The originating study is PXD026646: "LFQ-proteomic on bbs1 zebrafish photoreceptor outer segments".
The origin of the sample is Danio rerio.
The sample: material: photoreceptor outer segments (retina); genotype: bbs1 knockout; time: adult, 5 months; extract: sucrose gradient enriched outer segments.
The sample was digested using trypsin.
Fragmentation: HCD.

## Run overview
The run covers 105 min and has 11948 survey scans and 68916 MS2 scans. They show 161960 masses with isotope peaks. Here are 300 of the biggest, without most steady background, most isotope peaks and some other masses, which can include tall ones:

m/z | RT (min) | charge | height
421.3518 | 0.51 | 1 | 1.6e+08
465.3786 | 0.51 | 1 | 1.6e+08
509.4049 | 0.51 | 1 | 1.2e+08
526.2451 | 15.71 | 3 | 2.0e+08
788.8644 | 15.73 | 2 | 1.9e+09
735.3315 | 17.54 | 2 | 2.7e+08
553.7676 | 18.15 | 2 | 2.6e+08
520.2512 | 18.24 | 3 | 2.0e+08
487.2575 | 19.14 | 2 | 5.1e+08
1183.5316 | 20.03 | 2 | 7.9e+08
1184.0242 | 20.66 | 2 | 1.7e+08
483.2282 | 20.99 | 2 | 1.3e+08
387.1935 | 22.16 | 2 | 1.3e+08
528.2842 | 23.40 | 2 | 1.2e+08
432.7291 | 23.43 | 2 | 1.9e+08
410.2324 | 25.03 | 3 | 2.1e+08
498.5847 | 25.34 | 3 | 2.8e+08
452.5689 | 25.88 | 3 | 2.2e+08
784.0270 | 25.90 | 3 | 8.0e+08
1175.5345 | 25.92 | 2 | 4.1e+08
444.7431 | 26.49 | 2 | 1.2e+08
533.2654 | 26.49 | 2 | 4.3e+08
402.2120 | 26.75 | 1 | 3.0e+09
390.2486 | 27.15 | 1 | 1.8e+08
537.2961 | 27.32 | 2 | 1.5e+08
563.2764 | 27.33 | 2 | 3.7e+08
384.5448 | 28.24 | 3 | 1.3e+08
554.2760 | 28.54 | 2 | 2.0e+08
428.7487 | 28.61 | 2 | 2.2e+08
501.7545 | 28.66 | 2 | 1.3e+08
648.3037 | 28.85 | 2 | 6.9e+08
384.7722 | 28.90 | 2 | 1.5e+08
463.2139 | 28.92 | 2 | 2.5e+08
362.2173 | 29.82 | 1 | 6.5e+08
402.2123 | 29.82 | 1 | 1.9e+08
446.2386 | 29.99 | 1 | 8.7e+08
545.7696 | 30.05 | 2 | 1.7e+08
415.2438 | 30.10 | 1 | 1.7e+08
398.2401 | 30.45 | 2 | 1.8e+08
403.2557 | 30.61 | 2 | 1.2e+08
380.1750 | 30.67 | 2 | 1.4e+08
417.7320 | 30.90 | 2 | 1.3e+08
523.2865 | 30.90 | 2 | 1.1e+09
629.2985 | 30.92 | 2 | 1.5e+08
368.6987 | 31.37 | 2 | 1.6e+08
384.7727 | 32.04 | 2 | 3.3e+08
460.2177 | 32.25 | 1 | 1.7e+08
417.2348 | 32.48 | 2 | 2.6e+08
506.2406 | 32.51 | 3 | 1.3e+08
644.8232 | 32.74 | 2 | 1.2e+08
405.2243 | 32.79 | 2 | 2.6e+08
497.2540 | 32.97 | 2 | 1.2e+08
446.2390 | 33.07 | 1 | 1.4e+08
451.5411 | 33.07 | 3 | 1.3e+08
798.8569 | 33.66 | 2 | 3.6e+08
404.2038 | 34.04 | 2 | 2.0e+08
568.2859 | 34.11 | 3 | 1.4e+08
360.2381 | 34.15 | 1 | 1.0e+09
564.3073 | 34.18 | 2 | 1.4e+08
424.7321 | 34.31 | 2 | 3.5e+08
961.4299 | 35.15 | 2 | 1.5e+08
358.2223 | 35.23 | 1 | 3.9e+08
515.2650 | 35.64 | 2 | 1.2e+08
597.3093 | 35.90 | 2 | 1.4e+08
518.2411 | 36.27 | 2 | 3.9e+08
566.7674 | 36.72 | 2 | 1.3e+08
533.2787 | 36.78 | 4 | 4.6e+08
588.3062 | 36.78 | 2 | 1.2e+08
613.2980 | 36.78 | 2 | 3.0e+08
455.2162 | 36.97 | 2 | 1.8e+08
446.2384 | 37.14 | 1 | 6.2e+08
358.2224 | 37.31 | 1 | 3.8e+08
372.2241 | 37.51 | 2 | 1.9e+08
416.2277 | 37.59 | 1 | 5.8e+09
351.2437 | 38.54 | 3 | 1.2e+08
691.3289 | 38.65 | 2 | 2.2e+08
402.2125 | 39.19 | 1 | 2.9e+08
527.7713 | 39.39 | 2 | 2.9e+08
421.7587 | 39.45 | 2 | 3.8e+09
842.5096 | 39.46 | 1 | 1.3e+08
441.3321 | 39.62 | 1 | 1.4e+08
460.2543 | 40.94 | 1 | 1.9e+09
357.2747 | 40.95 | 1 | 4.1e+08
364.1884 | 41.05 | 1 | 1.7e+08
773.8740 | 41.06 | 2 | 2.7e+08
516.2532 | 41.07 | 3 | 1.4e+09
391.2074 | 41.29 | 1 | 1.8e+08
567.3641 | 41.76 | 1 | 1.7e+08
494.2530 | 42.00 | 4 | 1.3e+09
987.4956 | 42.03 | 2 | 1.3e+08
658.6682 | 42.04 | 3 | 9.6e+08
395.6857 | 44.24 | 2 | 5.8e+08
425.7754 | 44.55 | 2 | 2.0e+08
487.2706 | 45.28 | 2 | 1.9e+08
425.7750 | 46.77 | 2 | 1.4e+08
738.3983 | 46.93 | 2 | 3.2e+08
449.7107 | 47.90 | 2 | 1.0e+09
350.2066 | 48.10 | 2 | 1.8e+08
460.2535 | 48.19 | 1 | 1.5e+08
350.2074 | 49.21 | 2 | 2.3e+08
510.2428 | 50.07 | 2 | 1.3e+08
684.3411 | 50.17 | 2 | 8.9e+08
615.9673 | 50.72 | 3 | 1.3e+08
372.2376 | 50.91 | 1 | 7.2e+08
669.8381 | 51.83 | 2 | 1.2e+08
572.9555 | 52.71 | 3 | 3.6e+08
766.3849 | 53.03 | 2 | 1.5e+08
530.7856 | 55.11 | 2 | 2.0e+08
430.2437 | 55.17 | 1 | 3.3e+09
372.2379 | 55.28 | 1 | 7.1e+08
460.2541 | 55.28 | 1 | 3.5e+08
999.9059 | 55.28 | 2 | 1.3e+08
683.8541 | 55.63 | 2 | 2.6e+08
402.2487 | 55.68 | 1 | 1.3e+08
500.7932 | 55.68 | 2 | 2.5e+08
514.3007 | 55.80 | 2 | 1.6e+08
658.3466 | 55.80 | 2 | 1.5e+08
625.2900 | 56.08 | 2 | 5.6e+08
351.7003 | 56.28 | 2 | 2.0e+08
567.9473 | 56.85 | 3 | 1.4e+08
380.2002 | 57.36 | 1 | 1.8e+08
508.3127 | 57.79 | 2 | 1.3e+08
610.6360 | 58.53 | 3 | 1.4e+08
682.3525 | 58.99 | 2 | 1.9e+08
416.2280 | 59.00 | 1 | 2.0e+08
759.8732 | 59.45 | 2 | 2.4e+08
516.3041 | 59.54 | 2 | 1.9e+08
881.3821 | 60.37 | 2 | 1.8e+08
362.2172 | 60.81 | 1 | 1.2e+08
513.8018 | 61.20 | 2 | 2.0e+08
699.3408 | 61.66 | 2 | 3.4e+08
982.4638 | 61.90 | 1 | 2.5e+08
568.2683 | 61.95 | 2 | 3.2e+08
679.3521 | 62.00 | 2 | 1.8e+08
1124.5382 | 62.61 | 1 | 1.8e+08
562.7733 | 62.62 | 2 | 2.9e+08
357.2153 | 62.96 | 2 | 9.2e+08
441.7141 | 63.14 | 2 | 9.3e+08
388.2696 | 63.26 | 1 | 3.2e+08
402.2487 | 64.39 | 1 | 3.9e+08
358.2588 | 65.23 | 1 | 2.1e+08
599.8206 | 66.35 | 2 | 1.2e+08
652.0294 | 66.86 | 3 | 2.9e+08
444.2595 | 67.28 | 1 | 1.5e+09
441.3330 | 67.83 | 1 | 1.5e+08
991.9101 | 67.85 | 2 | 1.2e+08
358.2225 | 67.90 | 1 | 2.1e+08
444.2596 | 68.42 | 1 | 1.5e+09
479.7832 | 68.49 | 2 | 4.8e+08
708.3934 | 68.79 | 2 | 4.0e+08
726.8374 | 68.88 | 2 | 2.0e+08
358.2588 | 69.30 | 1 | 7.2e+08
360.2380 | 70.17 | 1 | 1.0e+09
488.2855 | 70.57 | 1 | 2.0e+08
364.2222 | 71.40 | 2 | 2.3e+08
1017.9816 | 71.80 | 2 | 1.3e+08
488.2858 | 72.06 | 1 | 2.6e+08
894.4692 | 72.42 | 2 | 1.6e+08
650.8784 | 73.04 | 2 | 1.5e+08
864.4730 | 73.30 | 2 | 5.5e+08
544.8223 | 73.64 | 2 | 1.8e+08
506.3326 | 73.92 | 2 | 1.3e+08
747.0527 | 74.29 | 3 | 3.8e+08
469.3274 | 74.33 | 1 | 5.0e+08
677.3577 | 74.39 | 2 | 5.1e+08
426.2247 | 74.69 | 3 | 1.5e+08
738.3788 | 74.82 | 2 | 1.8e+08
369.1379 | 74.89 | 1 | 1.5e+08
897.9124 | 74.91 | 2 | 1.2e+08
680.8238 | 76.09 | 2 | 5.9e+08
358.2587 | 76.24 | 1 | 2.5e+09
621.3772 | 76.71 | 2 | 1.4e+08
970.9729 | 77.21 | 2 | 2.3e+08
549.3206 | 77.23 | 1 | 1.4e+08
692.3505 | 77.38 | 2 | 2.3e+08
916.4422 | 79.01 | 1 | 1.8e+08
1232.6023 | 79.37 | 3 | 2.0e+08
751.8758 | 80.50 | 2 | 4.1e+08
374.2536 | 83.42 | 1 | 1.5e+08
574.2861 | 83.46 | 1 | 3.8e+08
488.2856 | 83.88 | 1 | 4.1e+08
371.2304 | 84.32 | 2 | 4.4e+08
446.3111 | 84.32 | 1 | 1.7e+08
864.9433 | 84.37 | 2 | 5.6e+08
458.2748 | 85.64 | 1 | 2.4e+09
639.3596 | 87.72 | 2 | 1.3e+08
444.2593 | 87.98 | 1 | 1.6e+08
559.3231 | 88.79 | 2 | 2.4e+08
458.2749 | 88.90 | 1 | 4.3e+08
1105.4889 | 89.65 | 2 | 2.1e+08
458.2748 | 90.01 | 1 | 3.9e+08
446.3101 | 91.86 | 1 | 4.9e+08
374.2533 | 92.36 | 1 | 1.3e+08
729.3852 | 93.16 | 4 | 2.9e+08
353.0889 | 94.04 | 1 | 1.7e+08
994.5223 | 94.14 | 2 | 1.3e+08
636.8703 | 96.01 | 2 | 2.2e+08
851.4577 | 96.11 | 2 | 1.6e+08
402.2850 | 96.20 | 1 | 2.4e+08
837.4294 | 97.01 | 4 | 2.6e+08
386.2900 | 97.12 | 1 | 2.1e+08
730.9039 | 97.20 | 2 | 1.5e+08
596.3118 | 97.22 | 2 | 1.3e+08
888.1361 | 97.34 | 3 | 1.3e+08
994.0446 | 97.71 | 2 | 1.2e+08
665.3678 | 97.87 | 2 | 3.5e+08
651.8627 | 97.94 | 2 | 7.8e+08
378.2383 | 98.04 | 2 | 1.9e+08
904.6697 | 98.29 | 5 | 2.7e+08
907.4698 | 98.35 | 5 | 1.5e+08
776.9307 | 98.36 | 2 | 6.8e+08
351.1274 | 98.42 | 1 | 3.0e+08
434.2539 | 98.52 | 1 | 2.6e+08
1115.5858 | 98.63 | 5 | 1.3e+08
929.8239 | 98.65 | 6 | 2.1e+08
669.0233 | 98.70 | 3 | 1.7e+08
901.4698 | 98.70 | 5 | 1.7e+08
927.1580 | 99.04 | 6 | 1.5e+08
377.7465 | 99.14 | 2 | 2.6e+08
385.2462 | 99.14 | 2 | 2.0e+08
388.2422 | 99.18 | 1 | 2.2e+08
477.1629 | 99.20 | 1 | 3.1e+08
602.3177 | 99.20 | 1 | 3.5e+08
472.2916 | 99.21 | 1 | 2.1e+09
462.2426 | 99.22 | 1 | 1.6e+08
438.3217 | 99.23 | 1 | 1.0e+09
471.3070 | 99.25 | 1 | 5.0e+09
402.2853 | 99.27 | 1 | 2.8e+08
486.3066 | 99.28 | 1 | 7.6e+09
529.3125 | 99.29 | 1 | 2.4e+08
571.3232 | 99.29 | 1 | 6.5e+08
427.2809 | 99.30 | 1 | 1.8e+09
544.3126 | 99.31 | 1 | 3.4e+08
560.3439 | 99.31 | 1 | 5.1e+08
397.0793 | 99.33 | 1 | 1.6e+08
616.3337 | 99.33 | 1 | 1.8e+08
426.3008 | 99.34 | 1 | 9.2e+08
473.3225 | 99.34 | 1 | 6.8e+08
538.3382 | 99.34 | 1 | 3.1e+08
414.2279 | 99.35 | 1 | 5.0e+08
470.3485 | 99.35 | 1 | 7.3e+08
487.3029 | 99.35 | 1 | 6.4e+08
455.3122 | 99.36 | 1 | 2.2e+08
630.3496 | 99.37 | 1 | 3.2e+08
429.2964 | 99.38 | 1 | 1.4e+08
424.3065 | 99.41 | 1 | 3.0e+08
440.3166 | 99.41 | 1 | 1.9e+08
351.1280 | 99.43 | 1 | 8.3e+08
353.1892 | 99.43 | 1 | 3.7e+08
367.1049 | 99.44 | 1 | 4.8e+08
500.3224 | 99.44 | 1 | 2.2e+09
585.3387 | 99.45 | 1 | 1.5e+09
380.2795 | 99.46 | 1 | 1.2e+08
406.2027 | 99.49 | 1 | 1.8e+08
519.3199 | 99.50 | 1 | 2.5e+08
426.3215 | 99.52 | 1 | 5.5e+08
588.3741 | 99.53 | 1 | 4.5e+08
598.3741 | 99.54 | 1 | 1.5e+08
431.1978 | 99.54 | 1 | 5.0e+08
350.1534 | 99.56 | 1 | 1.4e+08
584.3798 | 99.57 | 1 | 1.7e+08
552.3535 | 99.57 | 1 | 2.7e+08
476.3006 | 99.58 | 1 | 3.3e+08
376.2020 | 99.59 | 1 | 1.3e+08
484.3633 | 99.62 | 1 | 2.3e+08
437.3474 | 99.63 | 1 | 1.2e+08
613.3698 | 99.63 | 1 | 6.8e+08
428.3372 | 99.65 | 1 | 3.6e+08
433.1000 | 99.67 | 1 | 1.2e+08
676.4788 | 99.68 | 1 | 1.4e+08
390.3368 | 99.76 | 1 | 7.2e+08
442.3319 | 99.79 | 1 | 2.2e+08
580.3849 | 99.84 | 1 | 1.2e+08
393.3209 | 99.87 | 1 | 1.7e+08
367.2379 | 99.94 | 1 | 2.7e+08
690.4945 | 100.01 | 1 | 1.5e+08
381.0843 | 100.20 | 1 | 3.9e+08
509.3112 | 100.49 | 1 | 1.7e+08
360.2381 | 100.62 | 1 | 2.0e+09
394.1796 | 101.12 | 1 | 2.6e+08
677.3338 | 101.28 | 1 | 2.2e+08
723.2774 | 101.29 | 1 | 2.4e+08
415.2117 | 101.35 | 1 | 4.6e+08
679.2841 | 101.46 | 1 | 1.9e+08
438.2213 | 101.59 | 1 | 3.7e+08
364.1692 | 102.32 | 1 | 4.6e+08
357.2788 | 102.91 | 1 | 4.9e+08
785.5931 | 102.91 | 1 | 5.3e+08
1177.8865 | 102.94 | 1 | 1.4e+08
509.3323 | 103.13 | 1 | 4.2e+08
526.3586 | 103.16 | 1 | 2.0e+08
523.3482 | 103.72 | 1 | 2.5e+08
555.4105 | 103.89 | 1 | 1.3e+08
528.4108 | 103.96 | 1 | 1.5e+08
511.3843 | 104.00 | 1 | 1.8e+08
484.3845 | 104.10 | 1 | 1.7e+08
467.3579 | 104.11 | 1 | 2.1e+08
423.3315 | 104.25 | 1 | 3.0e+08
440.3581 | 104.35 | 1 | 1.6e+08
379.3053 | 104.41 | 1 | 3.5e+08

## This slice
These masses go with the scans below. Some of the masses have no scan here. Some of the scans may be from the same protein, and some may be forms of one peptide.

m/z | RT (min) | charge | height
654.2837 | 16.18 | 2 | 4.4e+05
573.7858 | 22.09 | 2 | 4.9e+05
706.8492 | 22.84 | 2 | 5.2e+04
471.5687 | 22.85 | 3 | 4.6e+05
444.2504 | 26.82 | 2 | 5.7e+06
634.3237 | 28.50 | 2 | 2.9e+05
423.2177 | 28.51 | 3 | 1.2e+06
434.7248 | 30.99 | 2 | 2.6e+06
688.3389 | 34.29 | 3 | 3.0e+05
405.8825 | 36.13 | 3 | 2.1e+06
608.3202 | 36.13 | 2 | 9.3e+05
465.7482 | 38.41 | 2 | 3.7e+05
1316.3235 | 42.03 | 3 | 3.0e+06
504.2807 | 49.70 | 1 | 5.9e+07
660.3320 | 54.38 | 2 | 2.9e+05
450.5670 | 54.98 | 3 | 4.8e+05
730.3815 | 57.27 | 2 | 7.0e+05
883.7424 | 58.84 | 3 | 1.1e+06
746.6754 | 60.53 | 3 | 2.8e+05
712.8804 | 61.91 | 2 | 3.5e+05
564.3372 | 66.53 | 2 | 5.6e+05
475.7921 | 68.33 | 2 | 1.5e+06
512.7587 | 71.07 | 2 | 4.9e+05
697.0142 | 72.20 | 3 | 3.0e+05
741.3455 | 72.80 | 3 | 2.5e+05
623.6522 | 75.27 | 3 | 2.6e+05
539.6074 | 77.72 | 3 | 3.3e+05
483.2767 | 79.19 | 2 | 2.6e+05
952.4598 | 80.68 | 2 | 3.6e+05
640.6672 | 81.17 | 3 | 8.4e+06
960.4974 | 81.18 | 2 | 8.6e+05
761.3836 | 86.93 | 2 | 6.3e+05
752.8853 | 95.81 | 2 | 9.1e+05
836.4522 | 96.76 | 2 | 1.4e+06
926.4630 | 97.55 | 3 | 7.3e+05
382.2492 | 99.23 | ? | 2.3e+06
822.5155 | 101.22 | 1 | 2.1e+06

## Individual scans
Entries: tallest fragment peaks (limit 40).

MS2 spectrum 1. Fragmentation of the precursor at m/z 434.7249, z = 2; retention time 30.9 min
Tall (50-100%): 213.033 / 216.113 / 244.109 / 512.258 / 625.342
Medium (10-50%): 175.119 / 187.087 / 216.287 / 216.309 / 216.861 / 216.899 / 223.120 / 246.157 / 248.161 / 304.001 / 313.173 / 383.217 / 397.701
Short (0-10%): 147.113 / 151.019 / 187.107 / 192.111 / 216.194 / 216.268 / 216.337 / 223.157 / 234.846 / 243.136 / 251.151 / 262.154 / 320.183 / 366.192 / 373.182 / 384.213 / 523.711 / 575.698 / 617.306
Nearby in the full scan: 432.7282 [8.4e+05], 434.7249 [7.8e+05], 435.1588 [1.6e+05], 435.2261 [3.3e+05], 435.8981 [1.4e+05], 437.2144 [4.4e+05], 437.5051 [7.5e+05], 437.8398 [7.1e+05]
Interpreted peaks: y1 (175.119), a2 (216.113), internal-LE (243.136), b2 (244.109), y2 (246.157), y5++ (313.173), y3-NH3 (366.192), y3 (383.217), y6-NH3++ (397.701), y4 (512.258), y5 (625.342)
Ranking: {"GWLEHAR": 0.95}

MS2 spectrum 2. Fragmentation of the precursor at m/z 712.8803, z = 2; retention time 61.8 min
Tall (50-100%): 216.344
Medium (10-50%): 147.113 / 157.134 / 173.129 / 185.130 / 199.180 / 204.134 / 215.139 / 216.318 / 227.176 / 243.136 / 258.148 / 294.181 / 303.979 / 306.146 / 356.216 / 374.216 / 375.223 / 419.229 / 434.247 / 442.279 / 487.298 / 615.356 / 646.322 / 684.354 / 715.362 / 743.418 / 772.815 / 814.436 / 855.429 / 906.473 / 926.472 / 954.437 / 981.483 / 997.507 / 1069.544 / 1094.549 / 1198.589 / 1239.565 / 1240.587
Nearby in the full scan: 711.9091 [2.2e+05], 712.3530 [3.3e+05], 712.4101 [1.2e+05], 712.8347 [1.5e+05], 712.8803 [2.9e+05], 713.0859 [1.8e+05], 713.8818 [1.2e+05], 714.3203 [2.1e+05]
Interpreted peaks: a2 (199.180), b2 (227.176), b3 (356.216), y3 (374.216), y4 (487.298), y5 (615.356), y6 (743.418), y7 (906.473), y8 (1069.544), y9 (1198.589)
Ranking: {"LIEYYQQLAQR": 0.99}

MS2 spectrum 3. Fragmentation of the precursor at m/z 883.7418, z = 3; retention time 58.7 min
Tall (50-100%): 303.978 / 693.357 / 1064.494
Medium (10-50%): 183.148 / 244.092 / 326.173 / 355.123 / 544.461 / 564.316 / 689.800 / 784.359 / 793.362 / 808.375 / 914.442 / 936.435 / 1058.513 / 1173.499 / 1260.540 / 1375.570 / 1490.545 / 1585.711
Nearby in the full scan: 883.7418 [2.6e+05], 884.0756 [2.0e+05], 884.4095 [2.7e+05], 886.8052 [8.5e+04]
Interpreted peaks: internal-DQ (244.092), b5 (564.316), b6 (693.357), y14-H2O++ (784.359), y14++ (793.362), b7 (808.375), y7 (914.442), b8 (936.435), y9 (1058.513), b9 (1064.494), y10 (1173.499), y11 (1260.540), y12 (1375.570), y14 (1585.711)
Ranking: {"HAIELEDQQPLDSDGSTNTM(+15.99)LYR": 0.90}

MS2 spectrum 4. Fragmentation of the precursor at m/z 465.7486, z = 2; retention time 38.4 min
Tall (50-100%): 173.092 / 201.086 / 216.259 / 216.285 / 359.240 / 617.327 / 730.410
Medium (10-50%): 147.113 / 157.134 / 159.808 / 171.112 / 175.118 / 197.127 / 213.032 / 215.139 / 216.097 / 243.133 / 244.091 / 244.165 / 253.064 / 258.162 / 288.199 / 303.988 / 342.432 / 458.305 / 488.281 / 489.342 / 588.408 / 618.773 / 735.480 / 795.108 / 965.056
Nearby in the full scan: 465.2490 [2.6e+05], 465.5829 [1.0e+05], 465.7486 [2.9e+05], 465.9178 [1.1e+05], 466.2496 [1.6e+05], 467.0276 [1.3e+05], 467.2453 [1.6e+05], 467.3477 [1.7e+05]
Interpreted peaks: a2 (173.092), y1 (175.118), b2 (201.086), y2 (288.199), y3 (359.240), y4 (488.281), y5 (617.327), y6 (730.410)
Ranking: {"AELEEALR": 0.99}

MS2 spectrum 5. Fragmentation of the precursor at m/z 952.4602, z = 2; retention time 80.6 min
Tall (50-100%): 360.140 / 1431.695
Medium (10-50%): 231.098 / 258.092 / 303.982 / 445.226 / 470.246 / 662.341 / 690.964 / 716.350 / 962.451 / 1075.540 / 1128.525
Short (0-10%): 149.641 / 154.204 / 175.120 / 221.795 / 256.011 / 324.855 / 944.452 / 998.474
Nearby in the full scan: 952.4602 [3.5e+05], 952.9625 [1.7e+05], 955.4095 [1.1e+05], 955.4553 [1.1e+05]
Interpreted peaks: b2 (231.098), internal-PC(+57.02) (258.092), b3 (360.140), internal-IPC(+57.02)V (470.246), y12++ (716.350), y8-H2O (944.452), y8 (962.451), y9 (1075.540), y12 (1431.695)
Ranking: {"TEEIPC(+57.02)VIGNEEVWTK": 0.90}

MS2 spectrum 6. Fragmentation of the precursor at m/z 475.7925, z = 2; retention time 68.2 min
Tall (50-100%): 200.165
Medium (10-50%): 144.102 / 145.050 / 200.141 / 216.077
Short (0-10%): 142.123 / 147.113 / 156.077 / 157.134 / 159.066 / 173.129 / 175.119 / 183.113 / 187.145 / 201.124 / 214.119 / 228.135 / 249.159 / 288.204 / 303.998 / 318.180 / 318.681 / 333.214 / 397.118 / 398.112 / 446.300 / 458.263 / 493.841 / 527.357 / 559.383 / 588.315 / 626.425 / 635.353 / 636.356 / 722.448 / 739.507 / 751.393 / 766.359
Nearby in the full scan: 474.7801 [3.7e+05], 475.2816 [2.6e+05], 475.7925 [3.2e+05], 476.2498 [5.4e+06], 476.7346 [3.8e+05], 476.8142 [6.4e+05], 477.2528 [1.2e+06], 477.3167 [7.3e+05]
Interpreted peaks: y1 (147.113), a2 (200.141), b2 (228.135), y3 (333.214), y4 (446.300), y5 (559.383), y6 (722.448)
Ranking: {"NLYIISVK with an M+1 precursor": 0.85, "other": 0.15}

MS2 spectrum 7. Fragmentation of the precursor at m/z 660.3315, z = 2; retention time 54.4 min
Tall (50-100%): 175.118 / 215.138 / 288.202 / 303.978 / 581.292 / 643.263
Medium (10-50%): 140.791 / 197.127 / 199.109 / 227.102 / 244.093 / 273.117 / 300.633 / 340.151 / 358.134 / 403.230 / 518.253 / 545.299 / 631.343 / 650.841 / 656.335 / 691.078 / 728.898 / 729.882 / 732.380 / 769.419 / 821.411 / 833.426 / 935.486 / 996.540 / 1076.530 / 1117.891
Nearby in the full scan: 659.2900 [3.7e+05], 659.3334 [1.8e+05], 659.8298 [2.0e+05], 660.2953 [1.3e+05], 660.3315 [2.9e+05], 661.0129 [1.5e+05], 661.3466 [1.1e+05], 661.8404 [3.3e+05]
Interpreted peaks: y1 (175.118), a2 (215.138), y2 (288.202), b3-H2O (340.151), y3 (403.230), y4 (518.253), y5 (631.343), y6 (732.380), y7 (833.426), y9 (1076.530)
Ranking: {"ELDQTTLDDIR with an M+1 precursor": 0.99}

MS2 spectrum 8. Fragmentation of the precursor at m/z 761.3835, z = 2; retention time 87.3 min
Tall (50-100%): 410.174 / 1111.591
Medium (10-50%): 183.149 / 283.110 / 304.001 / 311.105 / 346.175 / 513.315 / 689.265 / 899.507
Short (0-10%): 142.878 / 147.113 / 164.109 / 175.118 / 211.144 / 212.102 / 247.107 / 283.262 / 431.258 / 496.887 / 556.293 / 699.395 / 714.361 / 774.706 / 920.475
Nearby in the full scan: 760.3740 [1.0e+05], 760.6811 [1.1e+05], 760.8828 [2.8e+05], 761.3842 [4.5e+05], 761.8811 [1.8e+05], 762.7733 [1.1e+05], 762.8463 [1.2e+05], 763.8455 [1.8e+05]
Interpreted peaks: y1 (175.118), b2-CH4SO (247.107), a2 (283.110), b2 (311.105), b3-CH4SO (346.175), b3 (410.174), y4 (513.315), y9++ (556.293), y5 (699.395), y7 (899.507), y9 (1111.591)
Ranking: {"M(+15.99)YVPDSLWPQIR with an M+1 precursor": 0.99}

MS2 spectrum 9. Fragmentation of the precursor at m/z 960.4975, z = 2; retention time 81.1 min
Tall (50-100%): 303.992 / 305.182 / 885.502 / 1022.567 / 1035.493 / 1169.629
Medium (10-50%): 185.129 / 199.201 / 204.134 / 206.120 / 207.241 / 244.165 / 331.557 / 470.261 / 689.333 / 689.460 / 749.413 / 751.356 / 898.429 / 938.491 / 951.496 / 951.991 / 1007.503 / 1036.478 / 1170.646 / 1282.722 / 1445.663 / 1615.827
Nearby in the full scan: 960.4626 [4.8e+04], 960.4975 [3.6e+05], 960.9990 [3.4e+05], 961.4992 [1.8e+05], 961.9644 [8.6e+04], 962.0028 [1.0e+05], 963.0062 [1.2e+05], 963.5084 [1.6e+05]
Interpreted peaks: y2 (204.134), y3 (305.182), y13++ (749.413), b7 (751.356), y8 (885.502), b8 (898.429), prec-H2O++ (951.496), prec-NH3++ (951.991), y9 (1022.567), b9 (1035.493), y10 (1169.629), y11 (1282.722), b14 (1615.827)
Ranking: {"TGTYSQLFHPEQLITGK": 0.90}

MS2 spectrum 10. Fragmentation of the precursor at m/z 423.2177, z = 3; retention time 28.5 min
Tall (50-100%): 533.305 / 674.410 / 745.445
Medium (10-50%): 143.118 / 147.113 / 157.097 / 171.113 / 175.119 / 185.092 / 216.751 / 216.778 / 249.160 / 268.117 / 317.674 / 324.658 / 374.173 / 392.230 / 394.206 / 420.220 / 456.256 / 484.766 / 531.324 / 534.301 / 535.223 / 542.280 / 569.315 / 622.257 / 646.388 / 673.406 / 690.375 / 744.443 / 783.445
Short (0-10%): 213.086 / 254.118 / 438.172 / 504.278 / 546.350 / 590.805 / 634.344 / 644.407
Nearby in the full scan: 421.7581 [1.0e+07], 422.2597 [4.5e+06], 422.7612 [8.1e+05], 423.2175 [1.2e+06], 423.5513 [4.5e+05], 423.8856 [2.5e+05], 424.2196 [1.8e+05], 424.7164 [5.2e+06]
Interpreted peaks: a2 (157.097), y1 (175.119), b2 (185.092), y7++ (392.230), y11+++ (394.206), y4 (420.220), internal-DGQH (438.172), y8++ (456.256), y9++ (484.766), y5 (533.305), internal-PDGQH (535.223), y10++ (542.280), y11++ (590.805), b6 (622.257), y6 (646.388), y7 (783.445)
Ranking: {"SPDGQHILSSAR": 0.99}

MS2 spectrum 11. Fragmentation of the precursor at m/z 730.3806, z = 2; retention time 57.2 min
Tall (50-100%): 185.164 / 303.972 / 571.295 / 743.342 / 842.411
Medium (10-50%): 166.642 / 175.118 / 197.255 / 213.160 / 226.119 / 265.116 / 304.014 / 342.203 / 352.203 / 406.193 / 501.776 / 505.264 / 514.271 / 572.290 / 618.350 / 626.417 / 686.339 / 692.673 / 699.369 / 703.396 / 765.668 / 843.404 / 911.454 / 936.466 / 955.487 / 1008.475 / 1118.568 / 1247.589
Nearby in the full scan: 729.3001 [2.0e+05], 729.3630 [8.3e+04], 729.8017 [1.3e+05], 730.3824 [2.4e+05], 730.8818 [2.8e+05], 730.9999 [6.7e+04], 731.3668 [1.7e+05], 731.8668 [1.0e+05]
Interpreted peaks: y1 (175.118), a2 (185.164), b2 (213.160), internal-PQ (226.119), b3 (342.203), b4 (505.264), y4 (514.271), y5 (571.295), b5 (618.350), y7 (743.342), y8 (842.411), y9 (955.487), y10 (1118.568), y11 (1247.589)
Ranking: {"VIEYLVGDGPQNR": 0.99}

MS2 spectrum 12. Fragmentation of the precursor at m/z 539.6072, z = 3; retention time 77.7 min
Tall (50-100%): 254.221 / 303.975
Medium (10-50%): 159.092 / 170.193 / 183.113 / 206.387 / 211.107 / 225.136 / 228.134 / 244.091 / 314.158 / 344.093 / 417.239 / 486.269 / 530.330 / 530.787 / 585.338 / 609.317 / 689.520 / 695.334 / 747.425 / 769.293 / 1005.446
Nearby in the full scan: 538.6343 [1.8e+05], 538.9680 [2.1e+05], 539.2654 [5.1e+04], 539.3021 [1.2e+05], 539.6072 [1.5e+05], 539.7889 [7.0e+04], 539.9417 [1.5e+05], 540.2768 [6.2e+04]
Interpreted peaks: imm W (159.092), b2-NH3 (211.107), b2 (228.134), y10++ (609.317), y12++ (695.334), y7 (747.425)
Ranking: {"LNDGFWHTVDLTAK": 0.60, "other": 0.40}

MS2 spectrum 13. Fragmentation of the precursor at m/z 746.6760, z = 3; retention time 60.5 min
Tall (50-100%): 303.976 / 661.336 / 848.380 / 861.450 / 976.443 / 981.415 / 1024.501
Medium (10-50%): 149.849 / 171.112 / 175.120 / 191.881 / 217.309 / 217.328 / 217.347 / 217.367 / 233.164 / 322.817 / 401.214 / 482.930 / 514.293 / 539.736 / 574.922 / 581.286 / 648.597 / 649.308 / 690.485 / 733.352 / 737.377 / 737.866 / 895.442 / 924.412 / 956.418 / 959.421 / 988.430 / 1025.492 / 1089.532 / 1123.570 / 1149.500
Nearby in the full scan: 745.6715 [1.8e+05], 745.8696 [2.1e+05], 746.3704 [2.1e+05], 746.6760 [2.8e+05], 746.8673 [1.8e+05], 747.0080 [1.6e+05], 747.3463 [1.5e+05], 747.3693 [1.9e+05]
Interpreted peaks: y1 (175.120), b9++ (539.736), y6 (733.352), y7 (848.380), y8-NH3 (959.421), y8 (976.443), b8 (981.415), b17-NH3++ (988.430), y9 (1089.532), b10 (1149.500)
Ranking: {"AYHM(+15.99)LSDFPAIQDQETEAR": 0.90}

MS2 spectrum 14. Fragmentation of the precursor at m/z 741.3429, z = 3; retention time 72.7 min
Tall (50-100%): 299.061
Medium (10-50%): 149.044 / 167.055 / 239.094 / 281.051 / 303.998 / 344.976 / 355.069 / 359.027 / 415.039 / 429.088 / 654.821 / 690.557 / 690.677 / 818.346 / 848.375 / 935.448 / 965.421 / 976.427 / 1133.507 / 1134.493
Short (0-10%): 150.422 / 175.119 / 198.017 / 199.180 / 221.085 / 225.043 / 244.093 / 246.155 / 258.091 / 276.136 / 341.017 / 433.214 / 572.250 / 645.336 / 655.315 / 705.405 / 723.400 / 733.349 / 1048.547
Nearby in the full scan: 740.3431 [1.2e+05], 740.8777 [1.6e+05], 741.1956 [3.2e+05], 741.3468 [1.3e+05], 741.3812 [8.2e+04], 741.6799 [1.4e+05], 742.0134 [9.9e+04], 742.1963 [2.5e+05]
Relative to scan 13, the neutral mass is about 16.00 Da lighter. The peaks in common include that scan's y1, y6, y7 and y8. Moved by the same mass: scan 13's b8 to 965.421, b10 to 1133.507.
Interpreted peaks: y1 (175.119), y2 (246.155), y6 (733.349), b7 (818.346), y7 (848.375), b8 (965.421), y8 (976.427), b10 (1133.507)
Ranking: {"AYHMLSDFPAIQDQETEAR": 0.90}

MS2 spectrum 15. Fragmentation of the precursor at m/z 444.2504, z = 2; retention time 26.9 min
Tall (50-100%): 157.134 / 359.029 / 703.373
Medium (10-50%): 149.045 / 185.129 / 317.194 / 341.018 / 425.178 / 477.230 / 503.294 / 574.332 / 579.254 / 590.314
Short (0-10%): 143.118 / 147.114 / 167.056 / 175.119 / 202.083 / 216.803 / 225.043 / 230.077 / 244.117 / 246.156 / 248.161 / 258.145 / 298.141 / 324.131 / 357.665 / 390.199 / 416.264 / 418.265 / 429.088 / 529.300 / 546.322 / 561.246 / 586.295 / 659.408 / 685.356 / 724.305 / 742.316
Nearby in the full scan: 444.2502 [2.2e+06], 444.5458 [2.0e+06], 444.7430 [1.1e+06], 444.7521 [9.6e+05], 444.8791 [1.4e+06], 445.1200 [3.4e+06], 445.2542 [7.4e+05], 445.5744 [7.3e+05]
Interpreted peaks: a2 (157.134), y1 (175.119), b2 (185.129), y2 (246.156), internal-ASV (258.145), y3 (317.194), y4 (416.264), y5 (503.294), y6 (574.332), y7 (703.373)
Ranking: {"AIEASVAAR": 0.99}

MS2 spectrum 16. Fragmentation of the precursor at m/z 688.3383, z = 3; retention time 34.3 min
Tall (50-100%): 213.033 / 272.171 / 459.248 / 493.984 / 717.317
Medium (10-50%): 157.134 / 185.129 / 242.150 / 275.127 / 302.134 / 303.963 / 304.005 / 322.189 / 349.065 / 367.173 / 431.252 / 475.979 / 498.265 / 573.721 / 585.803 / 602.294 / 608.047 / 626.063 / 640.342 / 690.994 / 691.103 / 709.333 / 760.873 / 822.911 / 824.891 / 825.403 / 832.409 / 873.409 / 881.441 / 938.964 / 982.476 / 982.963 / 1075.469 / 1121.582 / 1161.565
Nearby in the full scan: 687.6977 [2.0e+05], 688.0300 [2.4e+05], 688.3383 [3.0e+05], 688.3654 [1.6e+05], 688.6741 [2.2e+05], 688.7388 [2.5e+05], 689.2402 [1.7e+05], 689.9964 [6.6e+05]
Interpreted peaks: b3 (302.134), y4-NH3 (459.248), y15++ (824.891), y16++ (881.441), y17++ (938.964), y18++ (982.476), y11 (1161.565)
Ranking: {"VSDIETEKPAEETGTISEK": 0.90}

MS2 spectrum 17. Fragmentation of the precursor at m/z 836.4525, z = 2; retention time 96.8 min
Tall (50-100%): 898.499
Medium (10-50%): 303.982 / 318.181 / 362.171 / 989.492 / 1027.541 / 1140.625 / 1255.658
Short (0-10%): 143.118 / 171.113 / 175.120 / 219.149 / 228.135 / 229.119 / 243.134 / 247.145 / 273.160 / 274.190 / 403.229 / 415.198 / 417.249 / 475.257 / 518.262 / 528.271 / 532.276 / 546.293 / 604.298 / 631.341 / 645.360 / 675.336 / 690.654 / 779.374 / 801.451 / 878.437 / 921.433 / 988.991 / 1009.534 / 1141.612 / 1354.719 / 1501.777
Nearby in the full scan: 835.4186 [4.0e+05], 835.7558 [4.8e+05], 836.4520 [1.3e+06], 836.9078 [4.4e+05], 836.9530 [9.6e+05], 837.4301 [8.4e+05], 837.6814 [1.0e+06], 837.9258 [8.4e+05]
Interpreted peaks: a2 (143.118), b2 (171.113), y1 (175.120), internal-VF-CO (219.149), internal-DL (229.119), internal-LE (243.134), internal-VF (247.145), y2 (274.190), b3 (318.181), internal-FVD (362.171), y3 (403.229), b4 (417.249), internal-FVDL (475.257), y4 (518.262), b5 (532.276), y5 (631.341), b6 (645.360), y7 (801.451), y8 (898.499), y9-H2O (1009.534), y9 (1027.541), y10 (1140.625), y11 (1255.658), y12 (1354.719), y13 (1501.777)
Ranking: {"AVFVDLEPAVIDEVR": 0.99}

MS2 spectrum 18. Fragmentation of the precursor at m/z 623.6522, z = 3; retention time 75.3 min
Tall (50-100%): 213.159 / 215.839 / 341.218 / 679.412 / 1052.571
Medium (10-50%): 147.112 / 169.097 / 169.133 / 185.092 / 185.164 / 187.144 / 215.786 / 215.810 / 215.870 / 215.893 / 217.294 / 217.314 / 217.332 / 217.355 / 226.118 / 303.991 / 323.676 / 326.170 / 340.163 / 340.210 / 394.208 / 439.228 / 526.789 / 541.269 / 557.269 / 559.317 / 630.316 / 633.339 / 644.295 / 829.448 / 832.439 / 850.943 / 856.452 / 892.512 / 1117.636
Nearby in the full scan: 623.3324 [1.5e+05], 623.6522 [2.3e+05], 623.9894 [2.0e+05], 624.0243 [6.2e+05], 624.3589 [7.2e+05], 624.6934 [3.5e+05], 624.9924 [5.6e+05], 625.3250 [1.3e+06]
Interpreted peaks: y1 (147.112), b3-H2O (326.170), y10++ (526.789), y5 (557.269), y12++ (633.339), y6 (644.295), y8 (856.452), y10 (1052.571)
Ranking: {"ETLMENVPVVLSTGDHK": 0.90}

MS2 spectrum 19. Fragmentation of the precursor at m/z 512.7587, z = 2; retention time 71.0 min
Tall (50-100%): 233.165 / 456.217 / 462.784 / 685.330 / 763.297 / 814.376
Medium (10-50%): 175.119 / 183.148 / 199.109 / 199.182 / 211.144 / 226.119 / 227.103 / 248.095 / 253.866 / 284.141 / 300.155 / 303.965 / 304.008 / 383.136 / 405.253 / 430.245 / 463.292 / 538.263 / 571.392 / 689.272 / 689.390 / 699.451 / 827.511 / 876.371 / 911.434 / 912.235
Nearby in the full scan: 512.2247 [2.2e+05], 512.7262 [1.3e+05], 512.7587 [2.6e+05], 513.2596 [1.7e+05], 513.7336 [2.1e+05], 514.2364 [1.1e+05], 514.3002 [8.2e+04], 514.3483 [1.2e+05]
Interpreted peaks: y1 (175.119), a2 (183.148), b2 (211.144), y7++ (456.217), y4 (538.263), y5 (685.330), y6 (814.376), y7 (911.434)
Ranking: {"LPEFSFER": 0.99}

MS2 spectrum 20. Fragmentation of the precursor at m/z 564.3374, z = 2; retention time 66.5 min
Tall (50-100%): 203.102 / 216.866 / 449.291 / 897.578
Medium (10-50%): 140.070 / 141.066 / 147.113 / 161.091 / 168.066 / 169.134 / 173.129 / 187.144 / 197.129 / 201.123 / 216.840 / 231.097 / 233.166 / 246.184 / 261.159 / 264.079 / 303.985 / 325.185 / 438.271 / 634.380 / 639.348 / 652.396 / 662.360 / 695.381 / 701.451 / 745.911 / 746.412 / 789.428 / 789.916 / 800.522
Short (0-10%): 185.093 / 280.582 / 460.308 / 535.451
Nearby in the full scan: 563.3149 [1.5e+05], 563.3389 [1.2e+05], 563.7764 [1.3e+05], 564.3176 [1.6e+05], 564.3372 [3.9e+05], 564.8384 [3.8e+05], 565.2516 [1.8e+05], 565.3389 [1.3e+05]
Interpreted peaks: y1 (147.113), internal-PV-CO (169.134), internal-TV-CO (173.129), internal-PV (197.129), internal-TV (201.123), a2 (203.102), b2 (231.097), y2 (246.184), internal-PVQ (325.185), internal-PVQL (438.271), y8++ (449.291), y4 (460.308), y6 (701.451), y7 (800.522), y8 (897.578)
Ranking: {"TEPVQLLTVK": 0.99}

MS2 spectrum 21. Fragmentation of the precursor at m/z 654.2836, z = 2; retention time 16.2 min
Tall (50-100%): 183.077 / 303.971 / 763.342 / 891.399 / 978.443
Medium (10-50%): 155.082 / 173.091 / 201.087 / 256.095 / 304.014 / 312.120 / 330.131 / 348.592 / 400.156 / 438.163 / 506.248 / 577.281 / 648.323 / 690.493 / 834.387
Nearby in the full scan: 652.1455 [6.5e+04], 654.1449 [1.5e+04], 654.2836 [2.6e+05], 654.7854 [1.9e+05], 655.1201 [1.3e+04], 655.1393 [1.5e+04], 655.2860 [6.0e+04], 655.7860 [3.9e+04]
Interpreted peaks: a2 (173.091), b2-H2O (183.077), b2 (201.087), b3-H2O (312.120), b3 (330.131), y4 (506.248), y5 (577.281), y6 (648.323), y7 (763.342), y8 (834.387), y9 (891.399), y10 (978.443)
Ranking: {"EAESGADAATEEK": 0.99}

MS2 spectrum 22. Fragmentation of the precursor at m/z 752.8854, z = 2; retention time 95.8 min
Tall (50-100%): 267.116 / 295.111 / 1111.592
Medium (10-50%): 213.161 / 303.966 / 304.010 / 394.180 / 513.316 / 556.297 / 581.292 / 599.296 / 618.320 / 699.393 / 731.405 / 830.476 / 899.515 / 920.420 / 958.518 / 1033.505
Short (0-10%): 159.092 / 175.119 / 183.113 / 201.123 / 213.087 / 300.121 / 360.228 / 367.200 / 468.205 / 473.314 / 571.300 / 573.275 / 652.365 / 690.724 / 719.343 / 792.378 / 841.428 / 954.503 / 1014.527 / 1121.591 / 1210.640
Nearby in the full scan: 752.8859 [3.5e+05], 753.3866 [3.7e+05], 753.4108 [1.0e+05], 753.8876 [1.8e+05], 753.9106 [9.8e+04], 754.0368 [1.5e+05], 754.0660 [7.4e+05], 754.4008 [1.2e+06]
Interpreted peaks: imm W (159.092), y1 (175.119), internal-SL-H2O (183.113), internal-SL (201.123), internal-PD (213.087), a2 (267.116), b2 (295.111), internal-PDS (300.121), b3 (394.180), y4 (513.316), y9++ (556.297), y5 (699.393), y7 (899.515), y8 (1014.527), y9 (1111.592), y10 (1210.640)
Ranking: {"MYVPDSLWPQIR": 0.99}
Looks chimeric with: VLFLLGADAGC(+57.02)ITR/2 at m/z 753.41, with b2 (213.161), b3 (360.228), b4 (473.314), y9 (920.420), y10 (1033.505)

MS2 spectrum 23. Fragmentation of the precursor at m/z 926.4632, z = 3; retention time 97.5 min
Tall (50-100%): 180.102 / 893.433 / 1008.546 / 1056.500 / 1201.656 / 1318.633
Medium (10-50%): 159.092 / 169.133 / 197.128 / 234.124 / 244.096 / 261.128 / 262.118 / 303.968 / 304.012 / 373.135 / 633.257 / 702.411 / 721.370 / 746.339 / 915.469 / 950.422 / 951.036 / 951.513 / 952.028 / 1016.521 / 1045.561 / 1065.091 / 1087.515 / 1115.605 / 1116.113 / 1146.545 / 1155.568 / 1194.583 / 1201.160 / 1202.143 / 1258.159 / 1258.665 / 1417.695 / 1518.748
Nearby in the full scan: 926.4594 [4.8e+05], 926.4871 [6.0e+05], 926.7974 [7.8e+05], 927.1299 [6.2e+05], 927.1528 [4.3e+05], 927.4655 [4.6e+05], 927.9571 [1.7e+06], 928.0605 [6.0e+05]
Interpreted peaks: b2-CH4SO (197.128), b2 (261.128), internal-NEE (373.135), b5 (633.257), b6 (746.339), y7 (893.433), b8 (950.422), y17++ (1016.521), y8 (1056.500), b10 (1146.545), y9 (1155.568), y10 (1318.633), y11 (1417.695), y12 (1518.748)
Ranking: {"IM(+15.99)NEEIFGPVLTVYVYPENDYKK": 0.99}

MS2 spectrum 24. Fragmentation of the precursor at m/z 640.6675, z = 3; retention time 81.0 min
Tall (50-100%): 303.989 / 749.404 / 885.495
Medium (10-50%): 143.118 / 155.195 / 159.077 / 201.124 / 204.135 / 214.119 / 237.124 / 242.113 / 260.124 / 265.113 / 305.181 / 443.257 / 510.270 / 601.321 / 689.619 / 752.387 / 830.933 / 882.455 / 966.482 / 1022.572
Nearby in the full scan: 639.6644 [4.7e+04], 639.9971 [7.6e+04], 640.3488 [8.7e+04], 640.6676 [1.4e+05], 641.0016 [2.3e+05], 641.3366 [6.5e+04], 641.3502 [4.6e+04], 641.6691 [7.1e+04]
The same neutral mass as scan 9, in a different charge state and at about the same time. Recurring here: scan 9's y2, y3, y8, y9 and y13++.
Interpreted peaks: b2 (159.077), y4-NH3++ (201.124), y2 (204.135), b3-H2O (242.113), b3 (260.124), y3 (305.181), y8++ (443.257), y13++ (749.404), y14++ (830.933), y8 (885.495), y9 (1022.572)
Ranking: {"TGTYSQLFHPEQLITGK": 0.90}

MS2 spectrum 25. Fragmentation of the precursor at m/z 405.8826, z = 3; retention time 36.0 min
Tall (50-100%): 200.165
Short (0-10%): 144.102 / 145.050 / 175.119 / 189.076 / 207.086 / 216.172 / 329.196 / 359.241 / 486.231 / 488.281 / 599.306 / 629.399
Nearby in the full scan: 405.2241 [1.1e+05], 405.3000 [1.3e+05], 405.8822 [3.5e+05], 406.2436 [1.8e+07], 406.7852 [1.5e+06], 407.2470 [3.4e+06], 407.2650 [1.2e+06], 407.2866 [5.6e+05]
Compared with scan 4, this peptide measures about 285.14 Da heavier. Recurring here: that scan's y1, y3 and y4. Shifted by that mass: that scan's b2 to 486.231 (b4 here).
Interpreted peaks: y1 (175.119), a3 (329.196), y3 (359.241), b4 (486.231), y4 (488.281)
Ranking: {"ERAELEEALR": 0.90}

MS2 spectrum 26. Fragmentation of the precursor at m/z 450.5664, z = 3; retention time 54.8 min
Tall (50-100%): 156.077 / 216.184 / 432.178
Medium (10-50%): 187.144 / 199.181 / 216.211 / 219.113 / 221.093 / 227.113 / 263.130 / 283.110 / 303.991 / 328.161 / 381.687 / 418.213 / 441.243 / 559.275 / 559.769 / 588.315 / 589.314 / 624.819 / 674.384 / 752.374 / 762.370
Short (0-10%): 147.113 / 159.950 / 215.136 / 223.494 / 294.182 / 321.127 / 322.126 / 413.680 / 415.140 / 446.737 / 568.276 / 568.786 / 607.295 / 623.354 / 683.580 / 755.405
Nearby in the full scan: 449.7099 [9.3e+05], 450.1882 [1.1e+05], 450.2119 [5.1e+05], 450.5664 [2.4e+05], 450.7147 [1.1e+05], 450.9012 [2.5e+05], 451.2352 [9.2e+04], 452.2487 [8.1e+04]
Interpreted peaks: y1 (147.113), a2 (187.144), b2 (215.136), y2 (294.182), y7++ (446.737), y9-H2O++ (559.275), y9-NH3++ (559.769), y9++ (568.276), y10++ (624.819), y6 (755.405)
Ranking: {"TLQDHYALNFK": 0.80, "other": 0.20}

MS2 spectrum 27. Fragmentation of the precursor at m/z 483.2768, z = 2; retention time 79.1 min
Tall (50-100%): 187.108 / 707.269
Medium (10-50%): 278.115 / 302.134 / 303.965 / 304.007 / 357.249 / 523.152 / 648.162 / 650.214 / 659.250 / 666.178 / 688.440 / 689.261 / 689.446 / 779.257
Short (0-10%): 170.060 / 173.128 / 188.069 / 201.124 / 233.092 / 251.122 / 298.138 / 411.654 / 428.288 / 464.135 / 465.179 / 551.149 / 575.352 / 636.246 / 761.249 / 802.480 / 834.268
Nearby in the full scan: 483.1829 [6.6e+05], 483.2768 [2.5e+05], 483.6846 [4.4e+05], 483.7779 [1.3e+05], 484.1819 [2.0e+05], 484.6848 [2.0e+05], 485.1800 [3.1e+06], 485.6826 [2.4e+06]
Interpreted peaks: b2 (278.115), y3 (357.249), y4 (428.288), y5 (575.352), y6 (688.440), y7 (802.480)
Ranking: {"YNIFAPLK": 0.90}

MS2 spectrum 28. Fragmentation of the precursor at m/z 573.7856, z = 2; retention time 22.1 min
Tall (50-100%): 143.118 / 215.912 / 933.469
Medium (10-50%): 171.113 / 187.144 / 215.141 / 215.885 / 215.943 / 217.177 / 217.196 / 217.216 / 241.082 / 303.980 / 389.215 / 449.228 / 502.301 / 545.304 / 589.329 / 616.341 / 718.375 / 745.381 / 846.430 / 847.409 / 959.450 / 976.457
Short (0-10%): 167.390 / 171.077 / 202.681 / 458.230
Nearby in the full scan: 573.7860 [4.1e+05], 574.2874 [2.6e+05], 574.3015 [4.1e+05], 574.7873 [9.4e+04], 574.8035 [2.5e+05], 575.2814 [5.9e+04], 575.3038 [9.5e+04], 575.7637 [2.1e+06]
Interpreted peaks: a2 (143.118), b2 (171.113), y3 (389.215), y4 (502.301), y5 (589.329), y6 (718.375), y7 (847.409), y8 (976.457)
Ranking: {"AVEEESLNQK": 0.99}

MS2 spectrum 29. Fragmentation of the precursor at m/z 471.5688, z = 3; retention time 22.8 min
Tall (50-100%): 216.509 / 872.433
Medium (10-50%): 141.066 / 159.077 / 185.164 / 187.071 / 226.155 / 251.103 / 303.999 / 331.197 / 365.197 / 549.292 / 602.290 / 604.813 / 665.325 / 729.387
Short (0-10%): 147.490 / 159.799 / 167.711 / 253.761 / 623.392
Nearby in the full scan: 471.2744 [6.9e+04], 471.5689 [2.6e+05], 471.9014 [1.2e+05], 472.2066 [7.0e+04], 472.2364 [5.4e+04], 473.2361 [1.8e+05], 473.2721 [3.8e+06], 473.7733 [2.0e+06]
Interpreted peaks: a2 (159.077), b2 (187.071), y3 (331.197), y10++ (549.292), y11-H2O++ (604.813), y8 (872.433)
Ranking: {"ADEPKPSEEVPSK": 0.90}

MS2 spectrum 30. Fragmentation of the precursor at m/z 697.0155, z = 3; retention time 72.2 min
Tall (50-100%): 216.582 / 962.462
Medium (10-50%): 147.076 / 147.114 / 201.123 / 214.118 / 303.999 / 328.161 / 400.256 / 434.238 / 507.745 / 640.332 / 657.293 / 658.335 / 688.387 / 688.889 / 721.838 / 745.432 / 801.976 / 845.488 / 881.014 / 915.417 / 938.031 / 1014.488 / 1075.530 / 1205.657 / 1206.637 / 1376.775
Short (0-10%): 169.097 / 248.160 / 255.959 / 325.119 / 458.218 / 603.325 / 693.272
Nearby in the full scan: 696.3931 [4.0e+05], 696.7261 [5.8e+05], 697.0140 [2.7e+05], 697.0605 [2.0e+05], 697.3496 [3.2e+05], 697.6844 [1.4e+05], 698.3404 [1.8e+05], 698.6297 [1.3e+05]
Interpreted peaks: y1 (147.114), b2-NH3 (169.097), y2 (248.160), y3 (434.238), b8++ (458.218), b9++ (507.745), b6-H2O (640.332), b6 (658.335), b8 (915.417), y8 (962.462), b9 (1014.488), y9 (1075.530)
Ranking: {"GKTEEIPC(+57.02)VIGNEEVWTK": 0.90}

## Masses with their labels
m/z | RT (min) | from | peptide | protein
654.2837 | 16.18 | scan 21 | EAESGADAATEEK | akap12b
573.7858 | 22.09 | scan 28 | AVEEESLNQK | akap12b
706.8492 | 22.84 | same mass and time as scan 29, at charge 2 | ADEPKPSEEVPSK | akap12b
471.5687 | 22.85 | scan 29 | ADEPKPSEEVPSK | akap12b
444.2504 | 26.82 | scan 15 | AIEASVAAR | aldh4a1
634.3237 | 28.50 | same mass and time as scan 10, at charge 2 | SPDGQHILSSAR | bckdk
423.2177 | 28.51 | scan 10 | SPDGQHILSSAR | bckdk
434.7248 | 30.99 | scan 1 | GWLEHAR | aldh4a1
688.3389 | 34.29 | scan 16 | VSDIETEKPAEETGTISEK | akap12b
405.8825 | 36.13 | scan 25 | ERAELEEALR | aldh4a1
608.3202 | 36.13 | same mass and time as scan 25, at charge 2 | ERAELEEALR | aldh4a1
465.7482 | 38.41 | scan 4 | AELEEALR | aldh4a1
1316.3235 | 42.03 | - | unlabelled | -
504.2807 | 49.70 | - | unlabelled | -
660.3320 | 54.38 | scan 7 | ELDQTTLDDIR with an M+1 precursor | psmd3
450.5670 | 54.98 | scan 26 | TLQDHYALNFK (uncertain) | cntnap1, if the peptide is right
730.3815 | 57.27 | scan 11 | VIEYLVGDGPQNR | lnpkb (or a close relative)
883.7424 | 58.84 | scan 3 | HAIELEDQQPLDSDGSTNTM(+15.99)LYR | aldh4a1
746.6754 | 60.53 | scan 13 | AYHM(+15.99)LSDFPAIQDQETEAR | bckdk
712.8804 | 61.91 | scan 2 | LIEYYQQLAQR | dctn4
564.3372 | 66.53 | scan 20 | TEPVQLLTVK | akap12b
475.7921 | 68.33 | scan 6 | NLYIISVK with an M+1 precursor | rpl23
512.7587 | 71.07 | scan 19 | LPEFSFER | lnpkb
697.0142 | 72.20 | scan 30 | GKTEEIPC(+57.02)VIGNEEVWTK | aldh4a1
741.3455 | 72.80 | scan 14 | AYHMLSDFPAIQDQETEAR | bckdk
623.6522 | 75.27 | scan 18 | ETLMENVPVVLSTGDHK | akap12b
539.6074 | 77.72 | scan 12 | LNDGFWHTVDLTAK (uncertain) | cntnap1, if the peptide is right
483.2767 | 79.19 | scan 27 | YNIFAPLK | cntnap1
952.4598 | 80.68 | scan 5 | TEEIPC(+57.02)VIGNEEVWTK | aldh4a1
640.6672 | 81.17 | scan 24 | TGTYSQLFHPEQLITGK | a variant or close relative of tuba1a
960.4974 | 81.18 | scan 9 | TGTYSQLFHPEQLITGK | a variant or close relative of tuba1a
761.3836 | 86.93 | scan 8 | M(+15.99)YVPDSLWPQIR with an M+1 precursor | aldh4a1
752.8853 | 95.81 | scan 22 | MYVPDSLWPQIR | aldh4a1
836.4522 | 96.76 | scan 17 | AVFVDLEPAVIDEVR | a variant or close relative of tuba1a
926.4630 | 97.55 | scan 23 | IM(+15.99)NEEIFGPVLTVYVYPENDYKK | aldh4a1
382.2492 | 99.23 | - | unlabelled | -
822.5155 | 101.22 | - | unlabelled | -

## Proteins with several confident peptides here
- Scans 1, 3, 4, 5, 8, 15, 22, 23, 25 and 30: 9 peptides of Delta-1-pyrroline-5-carboxylate dehydrogenase, mitochondrial (aldh4a1, Q7SY23). These scans cover residues 39-48, 52-69, 98-106, 169-191, 347-358, 395-401 and 436-458 of its 556 residues.
- Scans 9, 17 and 24: 2 peptides of Tubulin alpha chain (tuba1a, Q6NWK7) or of its close relatives.
- Scans 10, 13 and 14: 2 peptides of Protein-serine/threonine kinase (bckdk, B0R159). These scans cover residues 98-109 and 149-167 of its 428 residues.
- Scans 11 and 19: 2 peptides of Endoplasmic reticulum junction formation protein lunapark-B (lnpkb, Q6PFM4). These scans cover residues 259-271 and 317-324 of its 402 residues. 1 of the peptides could also come from a close relative.
- Scans 16, 18, 20, 21, 28 and 29: 6 peptides of A kinase (PRKA) anchor protein 12b (akap12b, A0A0R4IC31). These scans cover residues 154-176, 227-245, 578-590, 981-990 and 1217-1233 of its 1596 residues.